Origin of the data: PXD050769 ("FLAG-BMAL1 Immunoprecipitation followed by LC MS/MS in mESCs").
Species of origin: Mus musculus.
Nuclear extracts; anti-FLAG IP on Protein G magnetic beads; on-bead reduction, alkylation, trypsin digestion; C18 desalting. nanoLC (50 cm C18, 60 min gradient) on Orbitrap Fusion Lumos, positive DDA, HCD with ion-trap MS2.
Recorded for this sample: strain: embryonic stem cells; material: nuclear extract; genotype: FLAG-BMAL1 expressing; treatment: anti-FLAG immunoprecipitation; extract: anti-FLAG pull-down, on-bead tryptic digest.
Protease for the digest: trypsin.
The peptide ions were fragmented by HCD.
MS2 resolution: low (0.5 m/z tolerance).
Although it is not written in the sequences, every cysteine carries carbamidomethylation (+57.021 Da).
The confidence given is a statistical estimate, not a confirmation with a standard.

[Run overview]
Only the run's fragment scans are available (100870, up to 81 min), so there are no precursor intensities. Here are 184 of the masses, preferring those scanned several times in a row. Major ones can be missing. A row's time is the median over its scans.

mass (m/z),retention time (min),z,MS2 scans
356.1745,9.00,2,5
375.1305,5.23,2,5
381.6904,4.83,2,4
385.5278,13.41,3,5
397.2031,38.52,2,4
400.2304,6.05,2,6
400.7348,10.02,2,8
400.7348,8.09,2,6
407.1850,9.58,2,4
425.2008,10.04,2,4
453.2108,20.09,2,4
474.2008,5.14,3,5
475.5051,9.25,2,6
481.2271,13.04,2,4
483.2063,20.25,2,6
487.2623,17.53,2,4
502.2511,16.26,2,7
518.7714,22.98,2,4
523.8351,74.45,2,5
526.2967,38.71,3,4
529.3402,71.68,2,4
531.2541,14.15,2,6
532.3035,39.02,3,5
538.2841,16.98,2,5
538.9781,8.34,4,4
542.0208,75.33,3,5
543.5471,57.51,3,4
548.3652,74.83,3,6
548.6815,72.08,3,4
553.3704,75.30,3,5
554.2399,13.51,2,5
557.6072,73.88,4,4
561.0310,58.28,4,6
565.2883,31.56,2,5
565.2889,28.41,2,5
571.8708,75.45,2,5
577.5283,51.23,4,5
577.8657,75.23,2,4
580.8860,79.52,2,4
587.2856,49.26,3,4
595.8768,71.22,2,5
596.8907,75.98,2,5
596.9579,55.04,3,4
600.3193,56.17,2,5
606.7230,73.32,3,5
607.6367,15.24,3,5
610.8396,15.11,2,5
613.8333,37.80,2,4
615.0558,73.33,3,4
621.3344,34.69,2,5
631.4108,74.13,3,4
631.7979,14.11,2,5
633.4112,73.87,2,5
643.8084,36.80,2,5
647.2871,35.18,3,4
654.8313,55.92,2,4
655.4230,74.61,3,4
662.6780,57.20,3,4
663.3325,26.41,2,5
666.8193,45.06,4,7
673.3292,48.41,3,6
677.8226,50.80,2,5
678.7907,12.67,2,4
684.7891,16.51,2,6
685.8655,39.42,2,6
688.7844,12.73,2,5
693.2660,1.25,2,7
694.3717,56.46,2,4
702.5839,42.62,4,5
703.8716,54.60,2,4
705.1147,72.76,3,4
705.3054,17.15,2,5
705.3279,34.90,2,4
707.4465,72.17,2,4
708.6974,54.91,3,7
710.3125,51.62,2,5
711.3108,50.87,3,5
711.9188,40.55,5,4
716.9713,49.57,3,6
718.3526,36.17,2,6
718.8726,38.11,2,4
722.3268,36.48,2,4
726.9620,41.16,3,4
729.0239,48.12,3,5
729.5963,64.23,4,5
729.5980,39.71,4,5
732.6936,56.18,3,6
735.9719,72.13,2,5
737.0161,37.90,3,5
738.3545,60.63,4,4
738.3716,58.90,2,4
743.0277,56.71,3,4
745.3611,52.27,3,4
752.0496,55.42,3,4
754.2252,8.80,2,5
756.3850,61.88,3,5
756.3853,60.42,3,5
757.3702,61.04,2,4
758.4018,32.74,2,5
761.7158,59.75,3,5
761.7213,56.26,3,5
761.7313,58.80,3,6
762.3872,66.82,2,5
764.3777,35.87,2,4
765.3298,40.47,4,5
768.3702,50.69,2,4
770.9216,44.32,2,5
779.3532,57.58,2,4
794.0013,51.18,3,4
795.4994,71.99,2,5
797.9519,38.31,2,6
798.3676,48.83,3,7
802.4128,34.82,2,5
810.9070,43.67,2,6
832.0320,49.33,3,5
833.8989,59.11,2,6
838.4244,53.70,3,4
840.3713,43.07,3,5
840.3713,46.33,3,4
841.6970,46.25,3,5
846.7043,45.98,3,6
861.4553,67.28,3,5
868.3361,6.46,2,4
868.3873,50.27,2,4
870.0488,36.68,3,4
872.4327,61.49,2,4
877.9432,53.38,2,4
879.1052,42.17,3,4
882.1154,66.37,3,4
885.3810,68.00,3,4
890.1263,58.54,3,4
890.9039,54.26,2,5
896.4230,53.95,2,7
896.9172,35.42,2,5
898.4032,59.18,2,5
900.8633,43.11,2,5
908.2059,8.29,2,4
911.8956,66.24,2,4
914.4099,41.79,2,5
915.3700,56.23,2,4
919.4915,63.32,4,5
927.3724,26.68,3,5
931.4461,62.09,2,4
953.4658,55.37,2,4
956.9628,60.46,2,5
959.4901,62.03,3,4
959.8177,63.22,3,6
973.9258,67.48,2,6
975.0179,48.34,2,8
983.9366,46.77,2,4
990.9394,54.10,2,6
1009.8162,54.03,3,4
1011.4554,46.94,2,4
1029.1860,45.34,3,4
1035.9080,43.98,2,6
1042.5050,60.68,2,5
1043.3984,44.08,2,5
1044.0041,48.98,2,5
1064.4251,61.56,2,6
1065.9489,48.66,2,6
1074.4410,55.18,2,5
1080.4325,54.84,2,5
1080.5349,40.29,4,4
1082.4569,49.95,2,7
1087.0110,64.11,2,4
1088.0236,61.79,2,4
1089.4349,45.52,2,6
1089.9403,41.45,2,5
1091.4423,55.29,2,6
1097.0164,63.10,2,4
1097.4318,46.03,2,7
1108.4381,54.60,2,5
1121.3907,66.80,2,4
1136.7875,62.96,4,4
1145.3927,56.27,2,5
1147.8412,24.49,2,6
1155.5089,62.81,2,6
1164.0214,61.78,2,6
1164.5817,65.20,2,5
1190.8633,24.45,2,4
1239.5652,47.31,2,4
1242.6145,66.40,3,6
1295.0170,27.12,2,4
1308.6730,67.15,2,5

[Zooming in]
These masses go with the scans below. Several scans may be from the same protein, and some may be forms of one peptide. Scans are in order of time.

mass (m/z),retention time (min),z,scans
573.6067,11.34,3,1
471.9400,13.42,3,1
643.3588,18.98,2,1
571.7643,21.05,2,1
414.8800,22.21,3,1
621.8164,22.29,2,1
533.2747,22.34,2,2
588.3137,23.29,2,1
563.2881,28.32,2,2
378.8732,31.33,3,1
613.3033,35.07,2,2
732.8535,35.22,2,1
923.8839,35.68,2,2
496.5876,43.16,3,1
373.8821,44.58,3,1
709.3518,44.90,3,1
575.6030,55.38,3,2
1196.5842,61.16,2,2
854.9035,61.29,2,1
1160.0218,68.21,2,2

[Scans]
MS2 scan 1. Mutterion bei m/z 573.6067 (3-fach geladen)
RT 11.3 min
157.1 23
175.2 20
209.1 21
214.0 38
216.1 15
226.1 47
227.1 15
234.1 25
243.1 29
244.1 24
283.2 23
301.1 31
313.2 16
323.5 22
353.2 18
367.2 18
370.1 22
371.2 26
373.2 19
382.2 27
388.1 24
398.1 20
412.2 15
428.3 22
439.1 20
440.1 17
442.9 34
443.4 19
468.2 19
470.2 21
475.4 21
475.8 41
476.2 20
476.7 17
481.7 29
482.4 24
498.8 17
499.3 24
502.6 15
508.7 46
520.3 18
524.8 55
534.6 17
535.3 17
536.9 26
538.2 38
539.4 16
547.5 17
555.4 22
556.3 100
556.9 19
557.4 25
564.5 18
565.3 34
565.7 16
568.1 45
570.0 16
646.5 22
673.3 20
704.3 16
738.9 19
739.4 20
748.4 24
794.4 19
Assignments: 234.1 [y2] | 243.1 [b2] | 371.2 [y3] | 499.3 [y4] | 538.2 [y9++] | 646.5 [y5] | 738.9 [y13++]
Sequence: NQTGDKNSEVFQHSK (confidence 98%)
Protein: a variant or close relative of Zinc finger protein 976 (Zfp976, E9Q981)

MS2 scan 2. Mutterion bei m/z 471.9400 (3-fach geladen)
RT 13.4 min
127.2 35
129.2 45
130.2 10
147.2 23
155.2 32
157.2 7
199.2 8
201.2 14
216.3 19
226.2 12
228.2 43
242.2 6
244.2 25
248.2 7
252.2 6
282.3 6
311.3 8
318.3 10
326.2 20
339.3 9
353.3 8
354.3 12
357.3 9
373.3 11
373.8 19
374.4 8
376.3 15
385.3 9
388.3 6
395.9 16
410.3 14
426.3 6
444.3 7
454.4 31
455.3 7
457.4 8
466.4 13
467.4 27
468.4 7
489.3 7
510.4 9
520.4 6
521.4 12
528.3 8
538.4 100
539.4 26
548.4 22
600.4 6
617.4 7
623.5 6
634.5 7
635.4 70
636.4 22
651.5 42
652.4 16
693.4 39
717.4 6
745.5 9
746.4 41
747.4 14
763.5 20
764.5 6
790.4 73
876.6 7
Assignments: 129.2 [y1-H2O] | 147.2 [y1] | 248.2 [y2] | 326.2 [b7++ or a4] | 354.3 [b4] | 373.3 [y7-H2O++] | 376.3 [y3] | 410.3 [y12+++] | 467.4 [b5] | 468.4 [b5 isotope] | 510.4 [a6] | 521.4 [b6-NH3] | 538.4 [b6] | 539.4 [b6 isotope] | 548.4 [y5] | 617.4 [y6-H2O] | 635.4 [y6] | 636.4 [y6 isotope] | 651.5 [b7] | 652.4 [b7 isotope] | 745.5 [y7-H2O] | 763.5 [y7] | 764.5 [y7 isotope] | 876.6 [y8]
Sequence: KGPALAIQSGDKTK (confidence 99%)
Protein: RNA-binding protein 14 (Rbm14, Q8C2Q3)

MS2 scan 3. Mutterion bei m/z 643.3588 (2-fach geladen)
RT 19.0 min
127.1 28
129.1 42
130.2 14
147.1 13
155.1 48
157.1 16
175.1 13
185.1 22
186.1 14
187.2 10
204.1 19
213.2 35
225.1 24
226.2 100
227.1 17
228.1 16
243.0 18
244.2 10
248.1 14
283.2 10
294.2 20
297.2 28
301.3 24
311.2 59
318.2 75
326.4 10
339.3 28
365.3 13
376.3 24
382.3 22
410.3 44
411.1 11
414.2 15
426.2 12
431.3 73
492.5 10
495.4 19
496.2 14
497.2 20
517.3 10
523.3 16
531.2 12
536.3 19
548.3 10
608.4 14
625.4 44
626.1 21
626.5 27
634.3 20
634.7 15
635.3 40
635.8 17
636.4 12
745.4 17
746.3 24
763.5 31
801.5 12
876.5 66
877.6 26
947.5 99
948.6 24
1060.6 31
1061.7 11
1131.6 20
Relative to scan 2, the neutral mass is about 128.10 Da lighter. Shared peaks include scan 2's y1, y2, y3, y5, y6, y7 and y8. Shifted by that mass: scan 2's b4 to 226.2 (b3 here), b5 to 339.3 (b4 here), b6 to 410.3 (b5 here), b7 to 523.3 (b6 here).
Assignments: 127.1 [a2] | 129.1 [y1-H2O] | 147.1 [y1] | 155.1 [b2] | 226.2 [b3] | 248.1 [y2] | 311.2 [a4] | 318.2 [y6++] | 339.3 [b4] | 376.3 [y3] | 382.3 [a5 or y7++] | 410.3 [b5] | 411.1 [b5 isotope] | 495.4 [a6] | 523.3 [b6] | 548.3 [y5] | 635.3 [y6] | 745.4 [y7-H2O] | 763.5 [y7] | 876.5 [y8] | 877.6 [y8 isotope] | 947.5 [y9] | 948.6 [y9 isotope] | 1060.6 [y10] | 1061.7 [y10 isotope] | 1131.6 [y11]
Sequence: GPALAIQSGDKTK (confidence 99%)
Protein: RNA-binding protein 14 (Rbm14, Q8C2Q3)

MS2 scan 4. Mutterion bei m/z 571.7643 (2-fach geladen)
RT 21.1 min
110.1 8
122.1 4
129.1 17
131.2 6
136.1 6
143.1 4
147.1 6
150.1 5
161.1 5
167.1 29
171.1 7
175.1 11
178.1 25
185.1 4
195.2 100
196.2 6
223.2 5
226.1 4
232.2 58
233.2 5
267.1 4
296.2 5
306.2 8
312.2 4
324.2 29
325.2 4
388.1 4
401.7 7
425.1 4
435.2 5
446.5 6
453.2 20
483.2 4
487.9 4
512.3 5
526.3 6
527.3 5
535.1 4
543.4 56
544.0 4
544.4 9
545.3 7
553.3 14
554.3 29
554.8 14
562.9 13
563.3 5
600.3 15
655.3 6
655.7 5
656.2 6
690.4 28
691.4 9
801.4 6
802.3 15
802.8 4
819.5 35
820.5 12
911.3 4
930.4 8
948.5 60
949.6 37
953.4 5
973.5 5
Assignments: 110.1 [H immonium] | 167.1 [a2] | 175.1 [y1] | 178.1 [b2-NH3] | 195.2 [b2] | 232.2 [y2] | 296.2 [a3] | 306.2 [b3-H2O] | 324.2 [b3] | 425.1 [a4] | 435.2 [b4-H2O] | 453.2 [b4] | 526.3 [y5-NH3] | 543.4 [y5] | 562.9 [precursor-H2O++] | 600.3 [b5] | 690.4 [y6] | 691.4 [y6 isotope] | 801.4 [y7-H2O] | 802.3 [y7-NH3] | 819.5 [y7] | 820.5 [y7 isotope] | 911.3 [b8] | 930.4 [y8-H2O] | 948.5 [y8] | 949.6 [y8 isotope]
Sequence: GHEEFPVDGR (confidence 99%)
Protein: YLP motif-containing protein 1 (Ylpm1, D3YWX2)

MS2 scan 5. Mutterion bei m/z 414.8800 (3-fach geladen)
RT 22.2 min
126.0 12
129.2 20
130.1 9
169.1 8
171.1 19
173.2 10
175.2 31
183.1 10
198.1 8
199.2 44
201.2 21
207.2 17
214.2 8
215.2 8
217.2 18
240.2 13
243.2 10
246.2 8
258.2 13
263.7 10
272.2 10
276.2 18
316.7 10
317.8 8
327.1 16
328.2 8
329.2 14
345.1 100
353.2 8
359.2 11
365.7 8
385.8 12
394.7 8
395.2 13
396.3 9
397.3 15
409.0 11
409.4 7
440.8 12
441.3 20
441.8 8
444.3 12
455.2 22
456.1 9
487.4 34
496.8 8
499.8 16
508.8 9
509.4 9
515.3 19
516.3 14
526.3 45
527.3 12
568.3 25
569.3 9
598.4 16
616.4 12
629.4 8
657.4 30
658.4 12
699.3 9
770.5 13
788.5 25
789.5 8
Assignments: 175.2 [y1] | 198.1 [b2-H2O] | 199.2 [b2-NH3] | 207.2 [y3++] | 258.2 [y2-H2O] | 276.2 [y2] | 327.1 [b3-H2O] | 329.2 [y5++] | 345.1 [b3] | 359.2 [b6++] | 385.8 [y6++] | 395.2 [y3-H2O] | 409.0 [precursor-H2O+++] | 455.2 [b4-H2O] | 456.1 [b4-H2O isotope] | 526.3 [y4] | 527.3 [y4 isotope] | 568.3 [b5-H2O] | 569.3 [b5-H2O isotope] | 657.4 [y5] | 658.4 [y5 isotope] | 699.3 [b6-H2O] | 770.5 [y6]
Sequence: QSEQLMIHTR (confidence 99%)
Protein: Zinc finger and SCAN domain-containing protein 10 (Zscan10, Q3URR7)

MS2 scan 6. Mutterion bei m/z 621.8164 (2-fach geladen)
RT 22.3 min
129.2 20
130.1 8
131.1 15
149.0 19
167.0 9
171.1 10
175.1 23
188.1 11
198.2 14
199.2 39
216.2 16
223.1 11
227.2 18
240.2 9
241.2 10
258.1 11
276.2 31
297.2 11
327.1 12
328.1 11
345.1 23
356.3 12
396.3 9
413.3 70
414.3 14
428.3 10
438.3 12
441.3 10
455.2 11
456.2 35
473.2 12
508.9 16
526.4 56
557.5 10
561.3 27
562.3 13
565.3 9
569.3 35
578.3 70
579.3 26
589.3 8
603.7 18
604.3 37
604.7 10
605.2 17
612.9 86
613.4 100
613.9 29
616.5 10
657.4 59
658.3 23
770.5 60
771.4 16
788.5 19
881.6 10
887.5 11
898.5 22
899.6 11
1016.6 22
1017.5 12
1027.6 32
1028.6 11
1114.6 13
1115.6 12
Same neutral mass as scan 5, in a different charge state and at about the same time. The peaks in common include that scan's b3, y1, y2, y4, y5 and y6.
Assignments: 175.1 [y1] | 188.1 [a2] | 198.2 [b2-H2O] | 199.2 [b2-NH3] | 216.2 [b2] | 276.2 [y2] | 327.1 [b3-H2O] | 345.1 [b3] | 396.3 [y3-NH3] | 413.3 [y3] | 414.3 [y3 isotope] | 455.2 [b4-H2O] | 456.2 [b4-NH3] | 473.2 [b4] | 526.4 [y4] | 569.3 [b5-NH3] | 612.9 [precursor-H2O++] | 657.4 [y5] | 658.3 [y5 isotope] | 770.5 [y6] | 771.4 [y6 isotope] | 898.5 [y7] | 899.6 [y7 isotope] | 1027.6 [y8] | 1028.6 [y8 isotope] | 1114.6 [y9] | 1115.6 [y9 isotope]
Sequence: QSEQLMIHTR (confidence 99%)
Protein: Zinc finger and SCAN domain-containing protein 10 (Zscan10, Q3URR7)

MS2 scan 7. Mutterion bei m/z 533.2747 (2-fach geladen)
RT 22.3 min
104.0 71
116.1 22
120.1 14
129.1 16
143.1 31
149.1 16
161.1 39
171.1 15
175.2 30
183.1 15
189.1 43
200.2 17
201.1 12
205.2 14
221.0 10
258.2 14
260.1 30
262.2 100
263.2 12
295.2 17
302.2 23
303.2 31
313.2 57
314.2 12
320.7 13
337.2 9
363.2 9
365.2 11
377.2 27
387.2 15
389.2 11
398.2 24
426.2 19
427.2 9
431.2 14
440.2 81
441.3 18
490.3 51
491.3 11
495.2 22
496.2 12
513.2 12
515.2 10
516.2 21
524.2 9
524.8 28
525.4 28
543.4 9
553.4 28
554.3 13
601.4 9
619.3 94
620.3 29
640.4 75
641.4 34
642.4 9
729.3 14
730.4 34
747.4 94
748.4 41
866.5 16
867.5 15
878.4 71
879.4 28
Assignments: 171.1 [a2] | 175.2 [y1] | 295.2 [b3-H2O] | 303.2 [y2] | 313.2 [b3] | 320.7 [y5++] | 426.2 [b4] | 440.2 [y3] | 441.3 [y3 isotope] | 495.2 [b5-H2O] | 513.2 [b5] | 524.2 [precursor-H2O++] | 553.4 [y4] | 554.3 [y4 isotope] | 640.4 [y5] | 641.4 [y5 isotope]
Sequence: [Gln->pyro-Glu]-QSNLSIHQR (confidence 99%)
Protein: Zinc finger protein 989 (Zfp989, H3BLB0)

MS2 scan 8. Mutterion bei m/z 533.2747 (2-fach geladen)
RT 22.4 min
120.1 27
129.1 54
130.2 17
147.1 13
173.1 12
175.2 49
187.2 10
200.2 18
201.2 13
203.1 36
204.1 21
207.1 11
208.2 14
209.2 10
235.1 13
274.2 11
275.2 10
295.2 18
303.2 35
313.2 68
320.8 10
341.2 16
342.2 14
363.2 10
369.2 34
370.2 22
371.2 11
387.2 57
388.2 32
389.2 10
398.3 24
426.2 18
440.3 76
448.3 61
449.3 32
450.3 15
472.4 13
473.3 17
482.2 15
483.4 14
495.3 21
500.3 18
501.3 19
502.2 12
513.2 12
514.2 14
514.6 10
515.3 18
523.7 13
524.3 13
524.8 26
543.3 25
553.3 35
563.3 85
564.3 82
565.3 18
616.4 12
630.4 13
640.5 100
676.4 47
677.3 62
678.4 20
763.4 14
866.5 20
Same precursor as scan 7 and at about the same time. Shared peaks include scan 7's b4, b5, y1, y2, y3, y4, y5 and y5++.
Assignments: 175.2 [y1] | 295.2 [b3-H2O] | 303.2 [y2] | 313.2 [b3] | 320.8 [y5++] | 398.3 [a4] | 426.2 [b4] | 440.3 [y3] | 495.3 [b5-H2O] | 513.2 [b5] | 524.3 [precursor-H2O++] | 553.3 [y4] | 640.5 [y5] | 763.4 [b7]
Sequence: [Gln->pyro-Glu]-QSNLSIHQR (confidence 98%)
Protein: Zinc finger protein 989 (Zfp989, H3BLB0)

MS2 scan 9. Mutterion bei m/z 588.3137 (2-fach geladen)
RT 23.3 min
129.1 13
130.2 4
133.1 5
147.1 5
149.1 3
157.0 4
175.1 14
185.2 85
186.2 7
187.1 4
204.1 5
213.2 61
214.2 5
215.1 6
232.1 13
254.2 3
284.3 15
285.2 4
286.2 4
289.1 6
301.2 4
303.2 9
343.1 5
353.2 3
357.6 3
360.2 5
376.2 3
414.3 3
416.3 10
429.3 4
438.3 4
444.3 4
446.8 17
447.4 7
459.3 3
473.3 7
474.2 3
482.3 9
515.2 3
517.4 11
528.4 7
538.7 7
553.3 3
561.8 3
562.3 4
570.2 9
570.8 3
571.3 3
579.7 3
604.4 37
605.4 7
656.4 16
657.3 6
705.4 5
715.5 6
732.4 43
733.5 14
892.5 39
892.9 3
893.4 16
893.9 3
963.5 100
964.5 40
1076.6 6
Assignments: 175.1 [y1] | 185.2 [a2] | 213.2 [b2] | 284.3 [b3] | 286.2 [y2-NH3] | 303.2 [y2] | 416.3 [y3] | 444.3 [b4] | 446.8 [y7++] | 482.3 [y8++] | 517.4 [y4] | 604.4 [y5] | 605.4 [y5 isotope] | 715.5 [y6-NH3] | 732.4 [y6] | 733.5 [y6 isotope] | 892.5 [y7] | 963.5 [y8] | 964.5 [y8 isotope] | 1076.6 [y9]
Sequence: VLACQSTLQR (confidence 99%)
Protein: a variant or close relative of Zinc finger protein 976 (Zfp976, E9Q981)

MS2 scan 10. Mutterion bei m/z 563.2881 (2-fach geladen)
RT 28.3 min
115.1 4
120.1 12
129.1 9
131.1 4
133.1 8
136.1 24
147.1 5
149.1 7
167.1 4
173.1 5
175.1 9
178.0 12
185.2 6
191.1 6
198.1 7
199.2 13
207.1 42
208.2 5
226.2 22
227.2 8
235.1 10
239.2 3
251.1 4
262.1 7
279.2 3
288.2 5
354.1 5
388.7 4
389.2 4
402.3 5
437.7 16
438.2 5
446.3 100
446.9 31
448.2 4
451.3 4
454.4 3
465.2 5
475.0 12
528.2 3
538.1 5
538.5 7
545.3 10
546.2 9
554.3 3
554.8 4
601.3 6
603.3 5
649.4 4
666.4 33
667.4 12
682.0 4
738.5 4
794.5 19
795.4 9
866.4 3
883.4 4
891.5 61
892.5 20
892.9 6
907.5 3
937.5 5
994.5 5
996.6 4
Assignments: 136.1 [Y immonium] | 175.1 [y1] | 207.1 [a2] | 235.1 [b2] | 288.2 [y2] | 446.3 [y7++] | 451.3 [y3] | 554.3 [precursor-H2O++] | 649.4 [y5-NH3] | 666.4 [y5] | 667.4 [y5 isotope] | 794.5 [y6] | 795.4 [y6 isotope] | 891.5 [y7] | 892.5 [y7 isotope]
Sequence: AYPQQSYLR (confidence 99%)
Protein: Zinc finger protein 976 (Zfp976, E9Q981)

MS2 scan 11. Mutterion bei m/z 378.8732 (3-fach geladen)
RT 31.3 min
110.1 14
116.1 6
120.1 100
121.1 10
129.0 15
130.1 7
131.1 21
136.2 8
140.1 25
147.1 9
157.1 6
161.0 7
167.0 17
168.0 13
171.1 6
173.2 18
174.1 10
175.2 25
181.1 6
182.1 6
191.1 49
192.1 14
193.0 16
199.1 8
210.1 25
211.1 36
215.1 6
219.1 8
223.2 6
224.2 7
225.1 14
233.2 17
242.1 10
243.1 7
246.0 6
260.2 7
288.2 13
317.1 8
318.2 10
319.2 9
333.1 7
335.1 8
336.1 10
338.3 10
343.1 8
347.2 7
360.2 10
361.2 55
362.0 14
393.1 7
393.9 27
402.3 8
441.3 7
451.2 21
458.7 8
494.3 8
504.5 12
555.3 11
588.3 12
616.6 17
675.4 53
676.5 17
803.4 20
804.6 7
Assignments: 110.1 [H immonium] | 120.1 [F immonium] | 136.2 [Y immonium] | 157.1 [y1-H2O] | 175.2 [y1] | 191.1 [a2] | 219.1 [b2] | 288.2 [y2] | 338.3 [y5++] | 402.3 [y6++] | 451.2 [y3] | 458.7 [y7++] | 588.3 [y4] | 675.4 [y5] | 676.5 [y5 isotope] | 803.4 [y6] | 804.6 [y6 isotope]
Sequence: AFLQSHYLR (confidence 99%)
Protein: Zinc finger protein 976 (Zfp976, E9Q981)

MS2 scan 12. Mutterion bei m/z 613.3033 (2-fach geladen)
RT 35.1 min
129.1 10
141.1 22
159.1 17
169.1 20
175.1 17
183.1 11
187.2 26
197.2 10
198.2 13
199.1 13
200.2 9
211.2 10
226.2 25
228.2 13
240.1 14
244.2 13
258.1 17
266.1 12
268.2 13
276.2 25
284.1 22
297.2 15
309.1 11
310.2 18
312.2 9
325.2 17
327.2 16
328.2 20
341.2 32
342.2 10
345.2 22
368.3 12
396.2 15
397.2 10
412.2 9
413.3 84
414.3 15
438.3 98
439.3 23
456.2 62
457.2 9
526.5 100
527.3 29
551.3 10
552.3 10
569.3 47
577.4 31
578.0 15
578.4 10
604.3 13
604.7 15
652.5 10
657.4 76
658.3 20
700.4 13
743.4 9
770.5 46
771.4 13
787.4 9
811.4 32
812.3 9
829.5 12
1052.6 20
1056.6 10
Relative to scan 5, the neutral mass is about 17.03 Da lighter. Shared peaks include that scan's y1, y2, y5 and y6. Moved by the same mass: that scan's b3 to 328.2.
Assignments: 175.1 [y1] | 199.1 [b2] | 276.2 [y2] | 310.2 [b3-H2O] | 328.2 [b3] | 396.2 [y3-NH3] | 413.3 [y3] | 414.3 [y3 isotope] | 438.3 [b4-H2O] | 456.2 [b4] | 457.2 [b4 isotope] | 526.5 [b9++ or y4] | 551.3 [b5-H2O] | 552.3 [b5-NH3] | 569.3 [b5] | 604.3 [precursor-H2O++] | 657.4 [y5] | 658.3 [y5 isotope] | 700.4 [b6] | 770.5 [y6] | 771.4 [y6 isotope]
Sequence: [Gln->pyro-Glu]-QSEQLMIHTR (confidence 99%)
Protein: Zinc finger and SCAN domain-containing protein 10 (Zscan10, Q3URR7)

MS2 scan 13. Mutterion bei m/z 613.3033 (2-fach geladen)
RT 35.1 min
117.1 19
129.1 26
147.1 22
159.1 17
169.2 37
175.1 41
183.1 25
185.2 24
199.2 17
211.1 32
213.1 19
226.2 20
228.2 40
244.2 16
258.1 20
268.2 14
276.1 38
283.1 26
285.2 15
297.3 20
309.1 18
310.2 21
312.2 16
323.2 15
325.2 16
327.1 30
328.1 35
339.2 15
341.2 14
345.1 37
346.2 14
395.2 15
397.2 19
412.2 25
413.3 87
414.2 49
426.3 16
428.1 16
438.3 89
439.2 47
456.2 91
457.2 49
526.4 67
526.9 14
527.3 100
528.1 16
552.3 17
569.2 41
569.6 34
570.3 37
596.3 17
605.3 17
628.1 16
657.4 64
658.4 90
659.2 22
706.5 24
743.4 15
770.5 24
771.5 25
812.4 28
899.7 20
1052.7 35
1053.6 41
Same precursor as scan 12 and at about the same time. Shared peaks include that scan's b3, b4, b5, y1, y2, y3, y5 and y6.
Assignments: 175.1 [y1] | 199.2 [b2] | 258.1 [y2-H2O] | 276.1 [y2] | 310.2 [b3-H2O] | 328.1 [b3] | 395.2 [y3-H2O] | 413.3 [y3] | 428.1 [a4] | 438.3 [b4-H2O] | 456.2 [b4] | 526.4 [y4 or b9++] | 552.3 [b5-NH3] | 569.2 [b5] | 657.4 [y5] | 770.5 [y6]
Sequence: [Gln->pyro-Glu]-QSEQLMIHTR (confidence 99%)
Protein: Zinc finger and SCAN domain-containing protein 10 (Zscan10, Q3URR7)

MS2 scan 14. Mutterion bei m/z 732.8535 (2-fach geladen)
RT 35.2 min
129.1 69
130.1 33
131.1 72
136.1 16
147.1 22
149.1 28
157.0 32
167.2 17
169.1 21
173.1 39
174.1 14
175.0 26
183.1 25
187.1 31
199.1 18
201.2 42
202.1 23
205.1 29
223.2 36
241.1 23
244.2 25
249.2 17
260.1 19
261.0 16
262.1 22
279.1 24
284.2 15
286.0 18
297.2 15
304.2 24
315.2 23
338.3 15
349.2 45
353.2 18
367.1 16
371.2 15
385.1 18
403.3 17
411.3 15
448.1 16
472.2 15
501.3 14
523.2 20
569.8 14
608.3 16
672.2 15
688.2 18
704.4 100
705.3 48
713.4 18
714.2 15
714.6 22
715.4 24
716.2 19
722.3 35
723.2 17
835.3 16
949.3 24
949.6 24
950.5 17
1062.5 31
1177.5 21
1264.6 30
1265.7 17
Assignments: 129.1 [y1-H2O] | 147.1 [y1] | 173.1 [a2] | 183.1 [b2-H2O] | 201.2 [b2] | 244.2 [y2-H2O] | 260.1 [a3] | 262.1 [y2] | 349.2 [y3] | 403.3 [b4] | 448.1 [y4] | 608.3 [y5] | 715.4 [a7] | 722.3 [y6] | 723.2 [y6 isotope] | 835.3 [y7] | 949.3 [y8] | 1062.5 [y9] | 1177.5 [y10] | 1264.6 [y11] | 1265.7 [y11 isotope]
Sequence: VTSDLNLNCVSDK (confidence 99%)
Protein: RNA-binding protein 12B-A (Rbm12b1, Q80YR9)

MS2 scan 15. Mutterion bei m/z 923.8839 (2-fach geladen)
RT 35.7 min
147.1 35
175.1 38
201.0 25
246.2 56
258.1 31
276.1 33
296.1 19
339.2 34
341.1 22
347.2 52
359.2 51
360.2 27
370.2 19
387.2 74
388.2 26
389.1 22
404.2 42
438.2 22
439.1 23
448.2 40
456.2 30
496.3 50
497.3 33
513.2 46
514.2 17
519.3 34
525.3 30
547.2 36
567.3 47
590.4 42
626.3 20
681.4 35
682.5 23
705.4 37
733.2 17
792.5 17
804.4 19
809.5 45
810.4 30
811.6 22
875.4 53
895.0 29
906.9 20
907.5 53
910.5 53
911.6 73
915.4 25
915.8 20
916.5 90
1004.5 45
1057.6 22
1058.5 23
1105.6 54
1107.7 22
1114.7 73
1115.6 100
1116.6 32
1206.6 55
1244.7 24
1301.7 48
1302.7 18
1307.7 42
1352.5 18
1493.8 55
Assignments: 175.1 [y1] | 246.2 [y2] | 258.1 [b2] | 359.2 [y3] | 387.2 [b3] | 388.2 [b3 isotope] | 456.2 [y8++] | 496.3 [y4] | 547.2 [b4] | 567.3 [y5] | 681.4 [y6] | 733.2 [b6] | 792.5 [y7-NH3 or b14-H2O++] | 809.5 [y7] | 810.4 [y7 isotope] | 910.5 [y8] | 915.8 [precursor-NH3++] | 1057.6 [y9] | 1114.7 [y10]
Sequence: CN[Ammonia-loss]ECGEGFTQNAHLAR (confidence 75%)
Protein: Zinc finger and SCAN domain-containing protein 10 (Zscan10, Q3URR7), if the peptide is right

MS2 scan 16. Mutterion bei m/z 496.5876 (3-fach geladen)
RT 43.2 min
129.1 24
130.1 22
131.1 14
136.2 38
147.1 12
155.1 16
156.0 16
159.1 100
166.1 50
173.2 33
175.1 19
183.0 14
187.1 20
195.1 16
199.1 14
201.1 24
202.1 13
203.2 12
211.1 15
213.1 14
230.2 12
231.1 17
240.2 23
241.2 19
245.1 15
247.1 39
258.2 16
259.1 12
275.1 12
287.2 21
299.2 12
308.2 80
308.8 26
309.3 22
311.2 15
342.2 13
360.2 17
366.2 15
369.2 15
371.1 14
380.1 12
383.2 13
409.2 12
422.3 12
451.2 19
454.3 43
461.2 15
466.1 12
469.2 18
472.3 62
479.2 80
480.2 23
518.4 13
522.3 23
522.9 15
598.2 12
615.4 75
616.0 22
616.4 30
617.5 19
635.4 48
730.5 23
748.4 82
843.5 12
Assignments: 159.1 [W immonium] | 175.1 [y1] | 231.1 [a2] | 308.2 [y5++] | 422.3 [y7++] | 479.2 [y8++] | 518.4 [y4] | 522.3 [y9++] | 615.4 [y5] | 730.5 [y6] | 843.5 [y7]
Sequence: EEWSLLDPSQKR (confidence 99%)
Protein: Zinc finger protein 976 (Zfp976, E9Q981)

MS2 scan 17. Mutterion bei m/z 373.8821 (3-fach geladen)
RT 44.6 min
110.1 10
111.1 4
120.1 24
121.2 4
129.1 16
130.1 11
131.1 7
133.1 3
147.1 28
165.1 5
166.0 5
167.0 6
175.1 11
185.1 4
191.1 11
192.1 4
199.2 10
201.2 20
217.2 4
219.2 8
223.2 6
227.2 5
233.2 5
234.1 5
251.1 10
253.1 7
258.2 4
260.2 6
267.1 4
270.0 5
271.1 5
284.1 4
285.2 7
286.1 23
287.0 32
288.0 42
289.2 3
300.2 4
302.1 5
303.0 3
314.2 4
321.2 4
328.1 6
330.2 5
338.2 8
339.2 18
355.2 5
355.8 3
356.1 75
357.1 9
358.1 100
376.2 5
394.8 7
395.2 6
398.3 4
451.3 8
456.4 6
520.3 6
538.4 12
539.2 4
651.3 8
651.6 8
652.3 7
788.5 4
Assignments: 110.1 [H immonium] | 120.1 [F immonium] | 175.1 [y1] | 191.1 [a2] | 201.2 [b2-H2O] | 219.2 [b2] | 314.2 [b3-H2O] | 394.8 [y6++] | 538.4 [y4] | 539.2 [y4 isotope] | 788.5 [y6]
Sequence: AFLHLSYLR (confidence 95%)
Protein: Zinc finger protein 976 (Zfp976, E9Q981)

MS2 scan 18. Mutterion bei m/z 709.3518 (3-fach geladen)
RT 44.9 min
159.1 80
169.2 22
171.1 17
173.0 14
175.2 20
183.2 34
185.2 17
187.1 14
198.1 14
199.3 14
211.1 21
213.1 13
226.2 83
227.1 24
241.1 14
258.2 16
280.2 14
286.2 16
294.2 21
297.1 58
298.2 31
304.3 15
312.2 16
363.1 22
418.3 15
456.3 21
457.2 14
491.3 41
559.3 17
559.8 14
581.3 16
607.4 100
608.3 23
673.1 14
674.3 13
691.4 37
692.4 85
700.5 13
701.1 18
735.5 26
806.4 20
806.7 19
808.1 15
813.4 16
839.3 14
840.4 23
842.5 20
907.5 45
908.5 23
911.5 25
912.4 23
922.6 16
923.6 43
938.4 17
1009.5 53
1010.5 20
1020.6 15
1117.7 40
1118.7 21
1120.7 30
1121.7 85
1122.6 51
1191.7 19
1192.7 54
Assignments: 175.2 [y1] | 304.3 [y5++] | 456.3 [b9-H3PO4++] | 491.3 [b5-H3PO4] | 559.3 [y10++] | 607.4 [y5] | 608.3 [y5 isotope] | 735.5 [y6] | 806.4 [y7] | 839.3 [b7] | 840.4 [b8-H3PO4] | 907.5 [y8] | 908.5 [y8 isotope] | 938.4 [b8] | 1009.5 [b9] | 1010.5 [b9 isotope] | 1020.6 [y9] | 1117.7 [y10] | 1118.7 [y10 isotope]
Sequence: S[Phospho]PPRASYVAPLTAQPATYR (confidence 65%) or SPPRAS[Phospho]YVAPLTAQPATYR (confidence 35%)
The peaks do not settle the modification site.
Protein: RNA-binding protein 14 (Rbm14, Q8C2Q3)

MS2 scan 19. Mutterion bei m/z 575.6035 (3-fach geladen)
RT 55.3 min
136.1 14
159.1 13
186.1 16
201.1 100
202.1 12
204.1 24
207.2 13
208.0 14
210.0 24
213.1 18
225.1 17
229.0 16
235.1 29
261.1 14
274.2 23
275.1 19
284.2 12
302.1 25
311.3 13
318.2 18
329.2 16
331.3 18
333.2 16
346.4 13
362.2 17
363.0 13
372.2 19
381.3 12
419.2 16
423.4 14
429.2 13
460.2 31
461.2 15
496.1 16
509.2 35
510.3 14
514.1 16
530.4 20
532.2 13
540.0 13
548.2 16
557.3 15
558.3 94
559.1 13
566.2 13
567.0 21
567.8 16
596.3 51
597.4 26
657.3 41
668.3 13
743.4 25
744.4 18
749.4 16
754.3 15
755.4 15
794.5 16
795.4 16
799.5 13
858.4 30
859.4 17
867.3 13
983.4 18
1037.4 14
Assignments: 186.1 [y2-H2O] | 201.1 [a2] | 204.1 [y2] | 229.0 [b2] | 275.1 [y3] | 329.2 [b6++] | 362.2 [y4] | 372.2 [y7++] | 509.2 [y5] | 510.3 [y5 isotope] | 596.3 [y6] | 597.4 [y6 isotope] | 657.3 [b6] | 743.4 [y7] | 754.3 [b7] | 858.4 [y8] | 859.4 [y8 isotope] | 867.3 [b8]
Sequence: DISHM[Oxidation]GPLDFSFSAGK (confidence 98%)
Protein: Zinc finger and SCAN domain-containing protein 10 (Zscan10, Q3URR7)

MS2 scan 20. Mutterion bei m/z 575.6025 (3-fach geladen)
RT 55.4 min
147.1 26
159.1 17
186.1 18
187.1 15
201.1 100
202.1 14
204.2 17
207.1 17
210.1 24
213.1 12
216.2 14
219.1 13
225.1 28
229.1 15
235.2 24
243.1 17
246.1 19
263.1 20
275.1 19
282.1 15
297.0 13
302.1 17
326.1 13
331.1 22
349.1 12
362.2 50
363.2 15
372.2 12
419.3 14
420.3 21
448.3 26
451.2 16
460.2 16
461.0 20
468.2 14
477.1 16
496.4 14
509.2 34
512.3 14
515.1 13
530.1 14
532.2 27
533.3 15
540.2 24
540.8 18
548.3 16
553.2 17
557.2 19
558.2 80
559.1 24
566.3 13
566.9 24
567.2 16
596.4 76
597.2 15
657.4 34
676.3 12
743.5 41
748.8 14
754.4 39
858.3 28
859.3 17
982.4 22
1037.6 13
The same precursor as scan 19 and at about the same time. Shared peaks include that scan's b7, y2, y3, y4, y5, y6, y7 and y7++.
Assignments: 147.1 [y1] | 186.1 [y2-H2O] | 201.1 [a2] | 204.2 [y2] | 229.1 [b2] | 275.1 [y3] | 362.2 [y4] | 363.2 [y4 isotope] | 372.2 [y7++] | 509.2 [y5] | 596.4 [y6] | 597.2 [y6 isotope] | 657.4 [b6] | 743.5 [y7] | 748.8 [y14++] | 754.4 [b7] | 982.4 [b9]
Sequence: DISHM[Oxidation]GPLDFSFSAGK (confidence 95%)
Protein: Zinc finger and SCAN domain-containing protein 10 (Zscan10, Q3URR7)

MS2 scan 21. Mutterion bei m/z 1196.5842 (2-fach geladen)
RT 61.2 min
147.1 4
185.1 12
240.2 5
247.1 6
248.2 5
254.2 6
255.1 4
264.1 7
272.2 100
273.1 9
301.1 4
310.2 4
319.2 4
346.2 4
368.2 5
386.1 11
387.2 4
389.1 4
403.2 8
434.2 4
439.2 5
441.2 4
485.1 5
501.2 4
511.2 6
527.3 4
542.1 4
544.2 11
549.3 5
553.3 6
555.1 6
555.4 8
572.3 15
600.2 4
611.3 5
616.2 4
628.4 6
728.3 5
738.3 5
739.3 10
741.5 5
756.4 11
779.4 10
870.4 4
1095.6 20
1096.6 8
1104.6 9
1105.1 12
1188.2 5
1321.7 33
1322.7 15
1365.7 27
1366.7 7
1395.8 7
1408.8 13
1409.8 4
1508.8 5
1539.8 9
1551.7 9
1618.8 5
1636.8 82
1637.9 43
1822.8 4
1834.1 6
Assignments: 185.1 [b2] | 264.1 [b3-H2O] | 272.2 [y2] | 553.3 [b6-NH3] | 611.3 [y5-NH3] | 628.4 [y5] | 728.3 [a7] | 738.3 [b7-H2O] | 739.3 [b7-NH3] | 741.5 [y6] | 756.4 [b7] | 870.4 [y7] | 1095.6 [y9] | 1096.6 [y9 isotope] | 1104.6 [y19++] | 1321.7 [y11] | 1322.7 [y11 isotope] | 1408.8 [y12] | 1409.8 [y12 isotope] | 1539.8 [y13] | 1618.8 [y14-H2O] | 1636.8 [y14] | 1637.9 [y14 isotope] | 1822.8 [y15]
Sequence: LAPSSNWPMSPEPQEILQDPR (confidence 99%)
Protein: Zinc finger and SCAN domain-containing protein 10 (Zscan10, Q3URR7)

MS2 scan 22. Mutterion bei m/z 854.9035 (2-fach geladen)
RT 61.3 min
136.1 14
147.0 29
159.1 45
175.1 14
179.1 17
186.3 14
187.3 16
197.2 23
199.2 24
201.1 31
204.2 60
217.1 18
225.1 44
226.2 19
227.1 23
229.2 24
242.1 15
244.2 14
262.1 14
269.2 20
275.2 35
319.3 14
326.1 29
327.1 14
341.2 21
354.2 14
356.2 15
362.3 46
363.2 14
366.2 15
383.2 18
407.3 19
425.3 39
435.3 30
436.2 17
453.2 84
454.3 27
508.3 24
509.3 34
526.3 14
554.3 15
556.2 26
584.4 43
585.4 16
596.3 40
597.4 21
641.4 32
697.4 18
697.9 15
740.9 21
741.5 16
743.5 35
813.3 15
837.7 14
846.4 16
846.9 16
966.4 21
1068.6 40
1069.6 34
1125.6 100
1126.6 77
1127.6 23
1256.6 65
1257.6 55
Against scan 20, this peptide measures about 15.99 Da lighter. Shared peaks include scan 20's b2, y1, y2, y3, y4, y5, y6 and y7. Shifted by that mass, divided by the ion's charge: scan 20's b6 to 641.4, b9 to 966.4, y14++ to 740.9.
Assignments: 147.0 [y1] | 201.1 [a2] | 204.2 [y2] | 229.2 [b2] | 275.2 [y3] | 362.3 [y4] | 363.2 [y4 isotope] | 435.3 [b4-H2O] | 453.2 [b4] | 454.3 [b4 isotope] | 509.3 [y5] | 556.2 [a5] | 584.4 [b5] | 585.4 [b5 isotope] | 596.3 [y6] | 597.4 [y6 isotope] | 641.4 [b6] | 697.4 [y13++] | 740.9 [y14++] | 743.5 [y7] | 966.4 [b9] | 1068.6 [y10] | 1069.6 [y10 isotope] | 1125.6 [y11] | 1126.6 [y11 isotope] | 1256.6 [y12] | 1257.6 [y12 isotope]
Sequence: DISHMGPLDFSFSAGK (confidence 99%)
Protein: Zinc finger and SCAN domain-containing protein 10 (Zscan10, Q3URR7)

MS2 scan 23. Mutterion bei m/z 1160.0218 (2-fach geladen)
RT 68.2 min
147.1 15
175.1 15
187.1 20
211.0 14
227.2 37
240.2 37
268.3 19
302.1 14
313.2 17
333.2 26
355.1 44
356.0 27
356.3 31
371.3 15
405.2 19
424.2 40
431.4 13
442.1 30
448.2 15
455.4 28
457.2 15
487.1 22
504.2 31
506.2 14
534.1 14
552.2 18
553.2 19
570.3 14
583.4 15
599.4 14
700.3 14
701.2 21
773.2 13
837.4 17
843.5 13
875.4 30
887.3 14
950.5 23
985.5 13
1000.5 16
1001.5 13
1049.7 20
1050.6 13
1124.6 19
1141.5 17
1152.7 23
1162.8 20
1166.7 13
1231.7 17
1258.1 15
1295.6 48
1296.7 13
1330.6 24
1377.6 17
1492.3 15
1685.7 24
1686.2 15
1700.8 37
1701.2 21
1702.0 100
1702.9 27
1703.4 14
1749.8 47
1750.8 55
Assignments: 147.1 [y1] | 240.2 [b2] | 333.2 [y3] | 355.1 [b3] | 424.2 [b4-H2O] | 442.1 [b4] | 552.2 [b5-H2O] | 553.2 [b5-NH3] | 570.3 [b5] | 837.4 [y7] | 875.4 [y15++] | 950.5 [y8] | 1049.7 [y9] | 1050.6 [y9 isotope] | 1295.6 [y11] | 1296.7 [y11 isotope] | 1377.6 [y12-NH3] | 1749.8 [y15] | 1750.8 [y15 isotope]
Sequence: [Gln->pyro-Glu]-QQDSQPEEVMDVLEM[Oxidation]VESVK (confidence 99%)
Protein: Pinin (Pnn, O35691)

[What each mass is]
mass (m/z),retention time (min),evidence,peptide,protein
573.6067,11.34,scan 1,NQTGDKNSEVFQHSK,a variant or close relative of Zfp976
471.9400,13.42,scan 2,KGPALAIQSGDKTK,Rbm14
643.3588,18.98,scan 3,GPALAIQSGDKTK,Rbm14
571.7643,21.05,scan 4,GHEEFPVDGR,Ylpm1
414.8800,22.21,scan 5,QSEQLMIHTR,Zscan10
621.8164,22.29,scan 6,QSEQLMIHTR,Zscan10
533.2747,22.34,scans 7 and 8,[Gln->pyro-Glu]-QSNLSIHQR,Zfp989
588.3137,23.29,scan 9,VLACQSTLQR,a variant or close relative of Zfp976
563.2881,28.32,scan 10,AYPQQSYLR,Zfp976
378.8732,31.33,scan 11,AFLQSHYLR,Zfp976
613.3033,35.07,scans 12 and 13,[Gln->pyro-Glu]-QSEQLMIHTR,Zscan10
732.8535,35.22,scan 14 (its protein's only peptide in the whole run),VTSDLNLNCVSDK,Rbm12b1 (rests on one peptide)
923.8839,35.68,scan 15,CN[Ammonia-loss]ECGEGFTQNAHLAR (uncertain),"Zscan10, if the peptide is right"
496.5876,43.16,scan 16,EEWSLLDPSQKR,Zfp976
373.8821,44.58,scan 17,AFLHLSYLR,Zfp976
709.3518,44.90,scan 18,S[Phospho]PPRASYVAPLTAQPATYR (site uncertain),Rbm14
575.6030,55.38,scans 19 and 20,DISHM[Oxidation]GPLDFSFSAGK,Zscan10
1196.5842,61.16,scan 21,LAPSSNWPMSPEPQEILQDPR,Zscan10
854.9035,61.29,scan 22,DISHMGPLDFSFSAGK,Zscan10
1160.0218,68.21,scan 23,[Gln->pyro-Glu]-QQDSQPEEVMDVLEM[Oxidation]VESVK,Pnn

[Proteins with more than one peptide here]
- Scans 1, 9, 10, 11, 16 and 17: 6 peptides of Zinc finger protein 976 (Zfp976, E9Q981) or of its close relatives.
- Scans 2, 3 and 18: 3 peptides of RNA-binding protein 14 (Rbm14, Q8C2Q3). These scans cover residues 153-166 and 220-238 of its 669 residues.
- Scans 5, 6, 12, 13, 19, 20, 21 and 22: 3 peptides of Zinc finger and SCAN domain-containing protein 10 (Zscan10, Q3URR7). These scans cover residues 124-139, 197-217 and 535-544 of its 782 residues. Scan 15 may belong here too.